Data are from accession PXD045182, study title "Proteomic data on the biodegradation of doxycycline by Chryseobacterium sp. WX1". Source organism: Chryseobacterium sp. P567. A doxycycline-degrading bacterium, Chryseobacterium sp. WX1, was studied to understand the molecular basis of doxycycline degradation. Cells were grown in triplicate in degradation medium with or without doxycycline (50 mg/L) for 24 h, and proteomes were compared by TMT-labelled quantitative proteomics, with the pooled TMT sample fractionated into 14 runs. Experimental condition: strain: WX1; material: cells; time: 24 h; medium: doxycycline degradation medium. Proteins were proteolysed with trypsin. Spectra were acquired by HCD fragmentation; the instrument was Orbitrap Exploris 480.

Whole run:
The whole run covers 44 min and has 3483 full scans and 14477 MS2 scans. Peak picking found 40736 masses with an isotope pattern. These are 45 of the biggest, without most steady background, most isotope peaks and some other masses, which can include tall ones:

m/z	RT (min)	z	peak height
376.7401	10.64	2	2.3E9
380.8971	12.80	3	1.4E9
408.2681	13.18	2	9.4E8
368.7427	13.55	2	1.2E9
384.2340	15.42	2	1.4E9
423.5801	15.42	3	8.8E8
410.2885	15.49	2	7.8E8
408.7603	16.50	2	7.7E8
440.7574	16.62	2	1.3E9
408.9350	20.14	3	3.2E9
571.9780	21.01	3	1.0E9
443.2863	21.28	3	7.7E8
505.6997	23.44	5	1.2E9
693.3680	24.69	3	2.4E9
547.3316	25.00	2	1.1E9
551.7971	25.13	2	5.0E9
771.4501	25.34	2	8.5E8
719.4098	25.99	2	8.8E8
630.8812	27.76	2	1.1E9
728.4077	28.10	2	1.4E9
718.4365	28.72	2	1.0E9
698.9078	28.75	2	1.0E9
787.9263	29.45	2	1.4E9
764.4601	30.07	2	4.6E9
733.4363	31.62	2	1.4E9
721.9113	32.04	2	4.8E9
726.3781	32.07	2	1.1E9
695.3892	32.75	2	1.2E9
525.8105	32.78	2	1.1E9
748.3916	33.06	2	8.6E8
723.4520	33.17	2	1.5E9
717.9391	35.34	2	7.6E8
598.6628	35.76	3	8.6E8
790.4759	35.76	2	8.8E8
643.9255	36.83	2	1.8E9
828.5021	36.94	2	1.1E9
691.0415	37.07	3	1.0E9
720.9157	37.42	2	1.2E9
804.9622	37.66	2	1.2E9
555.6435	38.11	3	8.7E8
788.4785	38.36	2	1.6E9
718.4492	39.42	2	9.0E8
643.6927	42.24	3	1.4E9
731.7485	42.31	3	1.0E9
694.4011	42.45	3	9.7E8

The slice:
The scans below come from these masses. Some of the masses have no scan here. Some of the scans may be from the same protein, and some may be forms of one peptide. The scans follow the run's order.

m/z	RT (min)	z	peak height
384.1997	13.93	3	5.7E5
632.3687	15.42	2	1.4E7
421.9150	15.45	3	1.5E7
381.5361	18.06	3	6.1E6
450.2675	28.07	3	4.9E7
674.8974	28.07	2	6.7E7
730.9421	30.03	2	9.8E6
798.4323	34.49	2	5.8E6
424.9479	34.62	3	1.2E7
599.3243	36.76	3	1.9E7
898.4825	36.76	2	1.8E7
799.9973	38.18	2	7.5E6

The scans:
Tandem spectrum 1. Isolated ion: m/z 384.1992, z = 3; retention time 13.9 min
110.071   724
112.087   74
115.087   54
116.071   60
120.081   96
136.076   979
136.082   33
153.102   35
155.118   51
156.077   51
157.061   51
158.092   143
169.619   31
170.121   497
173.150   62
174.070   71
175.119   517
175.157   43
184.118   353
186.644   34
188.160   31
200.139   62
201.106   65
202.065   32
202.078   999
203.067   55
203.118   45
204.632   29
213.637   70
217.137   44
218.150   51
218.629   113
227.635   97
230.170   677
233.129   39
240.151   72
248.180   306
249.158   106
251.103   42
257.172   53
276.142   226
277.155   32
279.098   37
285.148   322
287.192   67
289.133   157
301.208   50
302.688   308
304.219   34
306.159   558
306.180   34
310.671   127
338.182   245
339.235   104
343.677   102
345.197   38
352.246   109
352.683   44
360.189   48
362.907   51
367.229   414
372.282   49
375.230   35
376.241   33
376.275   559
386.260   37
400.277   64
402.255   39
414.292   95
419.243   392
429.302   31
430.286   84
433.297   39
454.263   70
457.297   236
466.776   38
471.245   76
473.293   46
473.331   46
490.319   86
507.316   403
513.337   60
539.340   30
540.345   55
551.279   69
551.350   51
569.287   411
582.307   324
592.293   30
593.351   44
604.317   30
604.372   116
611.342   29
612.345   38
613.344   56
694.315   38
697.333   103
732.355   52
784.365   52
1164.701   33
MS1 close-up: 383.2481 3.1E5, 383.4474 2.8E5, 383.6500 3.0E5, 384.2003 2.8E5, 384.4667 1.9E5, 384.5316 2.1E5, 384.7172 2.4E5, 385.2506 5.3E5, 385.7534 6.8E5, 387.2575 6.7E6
Proposed peptide: [TMT6plex]-HSDYIMR
Probability correct: 98%
Protein: Cell division protein FtsA (ftsA, A0A411DSB3, Chryseobacterium indologenes)
Ions assigned:
| m/z | ion |
|---|---|
| 110.071 | imm H |
| 112.087 | imm R-NH3 |
| 136.076 | imm Y |
| 158.092 | y1-NH3 |
| 175.119 | y1 |
| 184.118 | b1++ |
| 203.067 | internal-SD |
| 218.629 | b2-H2O++ |
| 227.635 | b2++ |
| 230.170 | tag ion |
| 249.158 | internal-YI-CO |
| 251.103 | internal-DY-CO |
| 276.142 | b3-H2O++ |
| 277.155 | internal-YI |
| 279.098 | internal-DY |
| 285.148 | b3++ |
| 289.133 | y2-NH3 |
| 306.159 | y2 |
| 339.235 | a1 |
| 367.229 | b1 |
| 419.243 | y3 |
| 454.263 | b2 |
| 551.279 | b3-H2O |
| 569.287 | b3 |
| 582.307 | y4 |
| 697.333 | y5 |
| 732.355 | b4 |
| 784.365 | y6 |

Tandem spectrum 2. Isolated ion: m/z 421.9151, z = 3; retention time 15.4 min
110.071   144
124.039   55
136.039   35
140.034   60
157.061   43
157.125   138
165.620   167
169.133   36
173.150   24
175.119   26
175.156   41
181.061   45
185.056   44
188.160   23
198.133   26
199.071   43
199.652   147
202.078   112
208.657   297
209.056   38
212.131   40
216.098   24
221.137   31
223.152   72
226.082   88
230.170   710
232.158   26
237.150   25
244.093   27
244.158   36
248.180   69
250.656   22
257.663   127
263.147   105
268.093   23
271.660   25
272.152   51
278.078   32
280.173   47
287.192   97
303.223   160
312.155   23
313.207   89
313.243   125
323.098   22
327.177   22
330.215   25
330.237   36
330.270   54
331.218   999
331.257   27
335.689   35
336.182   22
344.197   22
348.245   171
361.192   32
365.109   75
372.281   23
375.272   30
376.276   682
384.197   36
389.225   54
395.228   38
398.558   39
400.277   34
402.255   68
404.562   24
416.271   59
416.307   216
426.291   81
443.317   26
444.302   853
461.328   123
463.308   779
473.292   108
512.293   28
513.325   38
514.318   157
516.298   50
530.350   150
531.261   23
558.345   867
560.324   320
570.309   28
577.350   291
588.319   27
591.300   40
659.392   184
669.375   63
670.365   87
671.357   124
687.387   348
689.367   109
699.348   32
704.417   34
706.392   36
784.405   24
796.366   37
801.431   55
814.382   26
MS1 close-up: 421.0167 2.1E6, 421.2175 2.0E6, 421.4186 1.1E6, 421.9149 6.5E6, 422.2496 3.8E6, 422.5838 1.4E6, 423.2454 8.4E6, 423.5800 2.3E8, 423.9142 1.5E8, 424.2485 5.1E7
Proposed peptide: [TMT6plex]-TINENSK[TMT6plex]
Probability correct: 90%
Protein: Glutamine--fructose-6-phosphate aminotransferase [isomerizing] (glmS, A0A411DPV4, Chryseobacterium indologenes)
Ions assigned:
| m/z | ion |
|---|---|
| 216.098 | internal-NE-CO |
| 223.152 | y2-H2O++ |
| 226.082 | internal-NE-H2O |
| 230.170 | tag ion |
| 232.158 | y2++ |
| 244.093 | internal-NE |
| 280.173 | y3-H2O++ |
| 303.223 | a1 |
| 331.218 | b1 |
| 376.276 | y1 |
| 416.307 | a2 |
| 426.291 | b2-H2O |
| 444.302 | b2 |
| 463.308 | y2 |
| 530.350 | a3 |
| 558.345 | b3 |
| 560.324 | y3-NH3 |
| 577.350 | y3 |
| 659.392 | a4 |
| 669.375 | b4-H2O |
| 670.365 | b4-NH3 |
| 687.387 | b4 |
| 689.367 | y4-NH3 |
| 706.392 | y4 |
| 784.405 | b5-NH3 |
| 801.431 | b5 |

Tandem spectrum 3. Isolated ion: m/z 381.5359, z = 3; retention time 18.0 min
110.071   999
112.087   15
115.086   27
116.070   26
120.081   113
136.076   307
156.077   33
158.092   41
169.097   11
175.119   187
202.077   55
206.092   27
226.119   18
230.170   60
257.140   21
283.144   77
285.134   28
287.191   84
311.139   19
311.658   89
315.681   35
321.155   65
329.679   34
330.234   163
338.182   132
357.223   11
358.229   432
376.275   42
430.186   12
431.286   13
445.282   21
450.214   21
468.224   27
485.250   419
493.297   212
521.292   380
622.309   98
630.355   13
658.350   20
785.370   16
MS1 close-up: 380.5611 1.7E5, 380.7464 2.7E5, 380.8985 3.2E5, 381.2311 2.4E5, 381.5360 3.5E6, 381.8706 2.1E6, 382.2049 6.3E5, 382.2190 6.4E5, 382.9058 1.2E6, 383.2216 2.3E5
Proposed peptide: [TMT6plex]-GAYHFYR
Probability correct: 99%
Protein: Glycoside hydrolase (AOB46_07070, A0A0N0IX54, Chryseobacterium indologenes)
Ions assigned:
| m/z | ion |
|---|---|
| 110.071 | imm H |
| 112.087 | imm R-NH3 |
| 120.081 | imm F |
| 136.076 | imm Y |
| 158.092 | y1-NH3 |
| 175.119 | y1 |
| 230.170 | tag ion |
| 257.140 | internal-HF-CO |
| 283.144 | internal-FY-CO |
| 285.134 | internal-HF |
| 287.191 | b1 |
| 311.139 | internal-FY |
| 311.658 | y4++ |
| 321.155 | y2-NH3 |
| 329.679 | b4++ |
| 330.234 | a2 |
| 338.182 | y2 |
| 358.229 | b2 |
| 468.224 | y3-NH3 |
| 485.250 | y3 |
| 493.297 | a3 |
| 521.292 | b3 |
| 622.309 | y4 |
| 630.355 | a4 |
| 658.350 | b4 |
| 785.370 | y5 |

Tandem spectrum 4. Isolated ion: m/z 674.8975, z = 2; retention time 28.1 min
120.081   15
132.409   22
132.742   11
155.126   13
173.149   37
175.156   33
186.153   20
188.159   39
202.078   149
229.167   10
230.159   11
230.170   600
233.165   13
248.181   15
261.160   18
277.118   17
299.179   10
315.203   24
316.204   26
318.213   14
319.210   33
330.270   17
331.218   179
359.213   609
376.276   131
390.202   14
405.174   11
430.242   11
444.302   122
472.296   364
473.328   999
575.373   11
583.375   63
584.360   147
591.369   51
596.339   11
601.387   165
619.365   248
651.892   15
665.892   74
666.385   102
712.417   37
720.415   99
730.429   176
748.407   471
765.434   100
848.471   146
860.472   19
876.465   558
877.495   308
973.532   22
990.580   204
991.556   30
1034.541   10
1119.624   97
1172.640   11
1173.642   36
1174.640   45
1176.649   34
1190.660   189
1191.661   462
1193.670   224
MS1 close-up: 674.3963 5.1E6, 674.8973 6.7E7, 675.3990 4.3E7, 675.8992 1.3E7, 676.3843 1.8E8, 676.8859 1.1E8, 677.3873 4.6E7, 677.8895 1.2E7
Proposed peptide: [TMT6plex]-EIFEQPK[TMT6plex]
Probability correct: 99%
Protein: Glutamine--fructose-6-phosphate aminotransferase [isomerizing] (glmS, A0A411DPV4, Chryseobacterium indologenes)
Ions assigned:
| m/z | ion |
|---|---|
| 120.081 | imm F |
| 230.170 | tag ion |
| 233.165 | internal-IF-CO |
| 261.160 | internal-IF |
| 277.118 | internal-FE |
| 331.218 | a1 |
| 359.213 | b1 |
| 376.276 | y1 |
| 390.202 | internal-IFE |
| 405.174 | internal-FEQ |
| 430.242 | y5-H2O++ |
| 444.302 | a2 |
| 472.296 | b2 |
| 473.328 | y2 |
| 583.375 | y3-H2O |
| 584.360 | y3-NH3 |
| 591.369 | a3 |
| 601.387 | y3 |
| 619.365 | b3 |
| 665.892 | precursor-H2O++ |
| 666.385 | precursor-NH3++ |
| 712.417 | y4-H2O |
| 720.415 | a4 |
| 730.429 | y4 |
| 748.407 | b4 |
| 848.471 | a5 |
| 860.472 | y5-NH3 |
| 876.465 | b5 |
| 877.495 | y5 |
| 990.580 | y6 |

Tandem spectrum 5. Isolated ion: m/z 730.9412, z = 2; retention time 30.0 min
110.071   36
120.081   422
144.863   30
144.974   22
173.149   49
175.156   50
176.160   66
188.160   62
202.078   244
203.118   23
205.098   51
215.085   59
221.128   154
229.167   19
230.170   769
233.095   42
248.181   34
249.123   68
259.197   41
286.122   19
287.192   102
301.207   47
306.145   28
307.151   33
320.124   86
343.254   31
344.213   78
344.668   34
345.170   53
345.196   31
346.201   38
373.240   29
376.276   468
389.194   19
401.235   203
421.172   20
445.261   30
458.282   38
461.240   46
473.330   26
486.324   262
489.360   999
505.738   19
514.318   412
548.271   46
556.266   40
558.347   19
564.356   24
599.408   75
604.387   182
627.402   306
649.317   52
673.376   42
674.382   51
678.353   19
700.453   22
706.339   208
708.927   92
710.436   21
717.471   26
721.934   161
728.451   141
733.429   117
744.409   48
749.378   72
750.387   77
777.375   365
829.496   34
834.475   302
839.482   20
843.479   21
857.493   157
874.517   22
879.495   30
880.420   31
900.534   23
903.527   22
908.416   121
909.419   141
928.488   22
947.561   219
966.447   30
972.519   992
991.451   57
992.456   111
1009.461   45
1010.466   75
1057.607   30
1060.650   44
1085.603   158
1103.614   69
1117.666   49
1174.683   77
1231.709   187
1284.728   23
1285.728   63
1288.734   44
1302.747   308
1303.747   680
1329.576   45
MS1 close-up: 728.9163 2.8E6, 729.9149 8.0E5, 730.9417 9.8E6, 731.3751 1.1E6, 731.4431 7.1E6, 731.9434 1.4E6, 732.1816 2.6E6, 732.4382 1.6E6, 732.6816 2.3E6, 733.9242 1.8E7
Proposed peptide: [TMT6plex]-GGGIITEDIK[TMT6plex]
Probability correct: 99%
Protein: Cell division protein FtsA (ftsA, A0A411DSB3, Chryseobacterium indologenes)
Ions assigned:
| m/z | ion |
|---|---|
| 230.170 | tag ion |
| 259.197 | a1 |
| 287.192 | b1 |
| 344.213 | b2 |
| 373.240 | a3 |
| 376.276 | y1 |
| 401.235 | b3 |
| 486.324 | a4 |
| 489.360 | y2 |
| 514.318 | b4 |
| 599.408 | a5 |
| 604.387 | y3 |
| 627.402 | b5 |
| 700.453 | a6 |
| 710.436 | b6-H2O |
| 721.934 | precursor-H2O++ |
| 728.451 | b6 |
| 733.429 | y4 |
| 829.496 | a7 |
| 834.475 | y5 |
| 839.482 | b7-H2O |
| 857.493 | b7 |
| 947.561 | y6 |
| 972.519 | b8 |
| 1057.607 | a9 |
| 1060.650 | y7 |
| 1085.603 | b9 |
| 1117.666 | y8 |
| 1174.683 | y9 |

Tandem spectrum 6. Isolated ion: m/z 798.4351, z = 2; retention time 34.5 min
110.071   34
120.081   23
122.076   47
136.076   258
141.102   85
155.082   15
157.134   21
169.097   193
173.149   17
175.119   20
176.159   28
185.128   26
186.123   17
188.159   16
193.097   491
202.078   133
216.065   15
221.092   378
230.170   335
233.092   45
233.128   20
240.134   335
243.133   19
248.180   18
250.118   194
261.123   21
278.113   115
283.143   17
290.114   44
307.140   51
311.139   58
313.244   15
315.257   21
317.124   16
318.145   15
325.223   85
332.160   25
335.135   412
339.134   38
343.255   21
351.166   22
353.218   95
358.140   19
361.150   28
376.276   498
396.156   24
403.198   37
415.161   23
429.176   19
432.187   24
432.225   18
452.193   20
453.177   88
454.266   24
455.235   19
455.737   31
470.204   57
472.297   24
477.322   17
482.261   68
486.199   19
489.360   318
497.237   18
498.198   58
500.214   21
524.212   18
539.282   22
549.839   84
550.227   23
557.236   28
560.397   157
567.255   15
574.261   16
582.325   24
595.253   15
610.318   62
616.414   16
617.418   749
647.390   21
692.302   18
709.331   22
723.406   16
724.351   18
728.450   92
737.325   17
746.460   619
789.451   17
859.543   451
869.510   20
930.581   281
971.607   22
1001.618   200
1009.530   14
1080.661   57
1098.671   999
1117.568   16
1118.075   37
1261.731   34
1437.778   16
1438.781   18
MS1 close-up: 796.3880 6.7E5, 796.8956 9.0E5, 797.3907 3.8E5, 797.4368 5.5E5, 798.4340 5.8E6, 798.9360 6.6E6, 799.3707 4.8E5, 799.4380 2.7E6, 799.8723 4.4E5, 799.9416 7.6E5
Proposed peptide: GYNYPAALEGALK[TMT6plex]
Probability correct: 99%
Protein: Glutamine--fructose-6-phosphate aminotransferase [isomerizing] (glmS, A0A411DPV4, Chryseobacterium indologenes)
Ions assigned:
| m/z | ion |
|---|---|
| 136.076 | imm Y |
| 141.102 | internal-PA-CO |
| 157.134 | internal-AL-CO |
| 169.097 | internal-PA |
| 185.128 | internal-AL |
| 193.097 | a2 |
| 221.092 | b2 |
| 230.170 | tag ion |
| 233.128 | internal-YP-CO |
| 240.134 | internal-PAA |
| 243.133 | internal-LE |
| 250.118 | internal-YN-CO |
| 261.123 | internal-YP |
| 278.113 | internal-YN |
| 307.140 | a3 |
| 317.124 | b3-H2O |
| 332.160 | internal-YPA |
| 335.135 | b3 |
| 353.218 | internal-PAAL |
| 376.276 | y1 |
| 403.198 | internal-YPAA |
| 470.204 | a4 |
| 482.261 | internal-PAALE |
| 489.360 | y2 |
| 498.198 | b4 |
| 539.282 | internal-PAALEG |
| 549.839 | y9++ |
| 560.397 | y3 |
| 567.255 | a5 |
| 595.253 | b5 |
| 617.418 | y4 |
| 709.331 | a7 |
| 728.450 | y5-H2O |
| 737.325 | b7 |
| 746.460 | y5 |
| 859.543 | y6 |
| 930.581 | y7 |
| 1001.618 | y8 |
| 1080.661 | y9-H2O |
| 1098.671 | y9 |
| 1261.731 | y10 |

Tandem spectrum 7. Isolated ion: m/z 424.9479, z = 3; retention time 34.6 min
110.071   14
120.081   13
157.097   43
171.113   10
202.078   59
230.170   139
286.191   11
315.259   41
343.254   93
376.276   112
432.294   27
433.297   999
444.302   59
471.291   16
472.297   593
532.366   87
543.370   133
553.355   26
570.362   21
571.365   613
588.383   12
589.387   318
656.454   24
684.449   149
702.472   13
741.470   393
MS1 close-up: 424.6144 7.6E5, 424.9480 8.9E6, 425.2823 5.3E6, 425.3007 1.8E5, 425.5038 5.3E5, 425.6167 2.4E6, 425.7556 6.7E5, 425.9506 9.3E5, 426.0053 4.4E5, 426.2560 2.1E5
Proposed peptide: [TMT6plex]-IEVLGVGK[TMT6plex]
Probability correct: 99%
Protein: Cell division protein FtsA (ftsA, A0A411DSB3, Chryseobacterium indologenes)
Ions assigned:
| m/z | ion |
|---|---|
| 157.097 | internal-GV |
| 171.113 | internal-LG |
| 230.170 | tag ion |
| 315.259 | a1 |
| 343.254 | b1 |
| 376.276 | y1 |
| 433.297 | y2 |
| 444.302 | a2 |
| 472.297 | b2 |
| 532.366 | y3 |
| 543.370 | a3 |
| 553.355 | b3-H2O |
| 571.365 | b3 |
| 589.387 | y4 |
| 656.454 | a4 |
| 684.449 | b4 |
| 702.472 | y5 |
| 741.470 | b5 |

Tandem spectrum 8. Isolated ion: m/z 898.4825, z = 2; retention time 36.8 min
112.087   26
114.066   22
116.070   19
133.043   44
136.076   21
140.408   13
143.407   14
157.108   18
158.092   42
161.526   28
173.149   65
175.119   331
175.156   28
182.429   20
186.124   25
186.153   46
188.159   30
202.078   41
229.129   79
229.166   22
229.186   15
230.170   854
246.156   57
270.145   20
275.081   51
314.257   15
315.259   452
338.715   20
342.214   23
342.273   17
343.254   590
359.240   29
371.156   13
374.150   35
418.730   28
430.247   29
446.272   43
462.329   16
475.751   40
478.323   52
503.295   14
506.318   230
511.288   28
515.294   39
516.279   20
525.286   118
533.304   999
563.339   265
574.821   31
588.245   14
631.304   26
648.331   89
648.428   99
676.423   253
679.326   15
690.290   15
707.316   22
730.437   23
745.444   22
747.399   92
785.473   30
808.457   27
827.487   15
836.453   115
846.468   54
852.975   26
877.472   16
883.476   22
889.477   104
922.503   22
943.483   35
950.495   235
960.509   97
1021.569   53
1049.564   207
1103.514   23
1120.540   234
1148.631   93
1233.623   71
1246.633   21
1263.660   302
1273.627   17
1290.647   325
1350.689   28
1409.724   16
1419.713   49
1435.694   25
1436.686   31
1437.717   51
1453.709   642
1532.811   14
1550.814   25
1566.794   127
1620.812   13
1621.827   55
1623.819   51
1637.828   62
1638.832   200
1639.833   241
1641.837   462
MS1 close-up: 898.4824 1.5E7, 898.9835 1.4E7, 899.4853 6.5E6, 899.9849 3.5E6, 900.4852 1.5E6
Proposed peptide: [TMT6plex]-IYGIC[Carbamidomethyl]NVVDSSIAR
Probability correct: 99%
Protein: Glutamine--fructose-6-phosphate aminotransferase [isomerizing] (glmS, A0A411DPV4, Chryseobacterium indologenes)
Ions assigned:
| m/z | ion |
|---|---|
| 112.087 | imm R-NH3 |
| 133.043 | imm C(cam) |
| 136.076 | imm Y |
| 157.108 | y1-H2O |
| 158.092 | y1-NH3 |
| 175.119 | y1 |
| 229.129 | y2-NH3 |
| 230.170 | tag ion |
| 246.156 | y2 |
| 275.081 | internal-C[Carbamidomethyl]N |
| 315.259 | a1 |
| 342.214 | y3-NH3 |
| 343.254 | b1 |
| 359.240 | y3 |
| 374.150 | internal-C[Carbamidomethyl]NV |
| 446.272 | y4 |
| 478.323 | a2 |
| 506.318 | b2 |
| 515.294 | y5-H2O |
| 516.279 | y5-NH3 |
| 533.304 | y5 |
| 563.339 | b3 |
| 631.304 | y6-NH3 |
| 648.331 | y6 |
| 648.428 | a4 |
| 676.423 | b4 |
| 747.399 | y7 |
| 808.457 | a5 |
| 836.453 | b5 |
| 846.468 | y8 |
| 889.477 | precursor-H2O++ |
| 922.503 | a6 |
| 943.483 | y9-NH3 |
| 950.495 | b6 |
| 960.509 | y9 |
| 1021.569 | a7 |
| 1049.564 | b7 |
| 1103.514 | y10-NH3 |
| 1120.540 | y10 |
| 1148.631 | b8 |
| 1233.623 | y11 |
| 1246.633 | b9-NH3 |
| 1263.660 | b9 |
| 1273.627 | y12-NH3 |
| 1290.647 | y12 |
| 1350.689 | b10 |
| 1409.724 | a11 |
| 1419.713 | b11-H2O |
| 1435.694 | y13-H2O |
| 1436.686 | y13-NH3 |
| 1437.717 | b11 |
| 1453.709 | y13 |
| 1532.811 | b12-H2O |
| 1550.814 | b12 |

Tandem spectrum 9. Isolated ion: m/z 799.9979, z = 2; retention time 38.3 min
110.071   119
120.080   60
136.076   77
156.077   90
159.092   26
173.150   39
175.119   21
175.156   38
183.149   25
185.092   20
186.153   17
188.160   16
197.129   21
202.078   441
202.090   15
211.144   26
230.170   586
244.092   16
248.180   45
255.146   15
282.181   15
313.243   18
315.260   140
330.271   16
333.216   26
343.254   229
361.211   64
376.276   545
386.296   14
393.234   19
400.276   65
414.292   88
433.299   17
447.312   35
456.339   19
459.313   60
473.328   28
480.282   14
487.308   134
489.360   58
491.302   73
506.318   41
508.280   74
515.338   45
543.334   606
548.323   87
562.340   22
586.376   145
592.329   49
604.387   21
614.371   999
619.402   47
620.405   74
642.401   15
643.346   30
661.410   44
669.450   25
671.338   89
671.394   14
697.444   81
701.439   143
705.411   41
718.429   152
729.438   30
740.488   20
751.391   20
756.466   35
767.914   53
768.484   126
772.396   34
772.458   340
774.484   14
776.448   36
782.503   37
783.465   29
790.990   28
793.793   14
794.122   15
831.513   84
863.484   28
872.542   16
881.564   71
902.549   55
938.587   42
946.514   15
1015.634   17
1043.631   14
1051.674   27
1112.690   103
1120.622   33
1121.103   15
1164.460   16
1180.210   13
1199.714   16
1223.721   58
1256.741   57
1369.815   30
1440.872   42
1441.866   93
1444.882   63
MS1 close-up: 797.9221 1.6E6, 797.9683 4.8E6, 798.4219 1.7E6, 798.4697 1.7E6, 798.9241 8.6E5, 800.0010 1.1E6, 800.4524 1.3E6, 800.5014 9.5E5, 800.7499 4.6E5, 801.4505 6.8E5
Proposed peptide: [TMT6plex]-LGSPLAIGIGDK[TMT6plex]
Probability correct: 99%
Protein: Glutamine--fructose-6-phosphate aminotransferase [isomerizing] (glmS, A0A411DPV4, Chryseobacterium indologenes)
Ions assigned:
| m/z | ion |
|---|---|
| 230.170 | tag ion |
| 282.181 | internal-PLA |
| 315.260 | a1 |
| 343.254 | b1 |
| 376.276 | y1 |
| 400.276 | b2 |
| 459.313 | a3 |
| 487.308 | b3 |
| 491.302 | y2 |
| 548.323 | y3 |
| 661.410 | y4 |
| 669.450 | a5 |
| 697.444 | b5 |
| 718.429 | y5 |
| 740.488 | a6 |
| 768.484 | b6 |
| 790.990 | precursor-H2O++ |
| 831.513 | y6 |
| 881.564 | b7 |
| 902.549 | y7 |
| 938.587 | b8 |
| 1015.634 | y8 |
| 1051.674 | b9 |
| 1112.690 | y9 |
| 1199.714 | y10 |
| 1223.721 | b11 |
| 1256.741 | y11 |

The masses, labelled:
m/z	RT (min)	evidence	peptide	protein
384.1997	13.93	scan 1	[TMT6plex]-HSDYIMR	ftsA
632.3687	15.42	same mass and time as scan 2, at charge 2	[TMT6plex]-TINENSK[TMT6plex]	glmS
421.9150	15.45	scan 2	[TMT6plex]-TINENSK[TMT6plex]	glmS
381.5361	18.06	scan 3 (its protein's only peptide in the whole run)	[TMT6plex]-GAYHFYR	Glycoside hydrolase (A0A0N0IX54) (rests on one peptide)
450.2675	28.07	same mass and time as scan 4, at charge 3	[TMT6plex]-EIFEQPK[TMT6plex]	glmS
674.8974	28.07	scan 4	[TMT6plex]-EIFEQPK[TMT6plex]	glmS
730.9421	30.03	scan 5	[TMT6plex]-GGGIITEDIK[TMT6plex]	ftsA
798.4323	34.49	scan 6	GYNYPAALEGALK[TMT6plex]	glmS
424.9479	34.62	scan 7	[TMT6plex]-IEVLGVGK[TMT6plex]	ftsA
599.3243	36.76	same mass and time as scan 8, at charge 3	[TMT6plex]-IYGIC[Carbamidomethyl]NVVDSSIAR	glmS
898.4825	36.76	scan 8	[TMT6plex]-IYGIC[Carbamidomethyl]NVVDSSIAR	glmS
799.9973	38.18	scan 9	[TMT6plex]-LGSPLAIGIGDK[TMT6plex]	glmS

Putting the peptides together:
- Scans 1, 5 and 7: 3 peptides of Cell division protein FtsA (ftsA, A0A411DSB3, Chryseobacterium indologenes). These scans cover residues 30-37, 90-96 and 234-243 of its 461 residues.
- Scans 2, 4, 6, 8 and 9: 5 peptides of Glutamine--fructose-6-phosphate aminotransferase [isomerizing] (glmS, A0A411DPV4, Chryseobacterium indologenes). These scans cover residues 179-190, 229-235, 262-268, 377-390 and 482-494 of its 617 residues.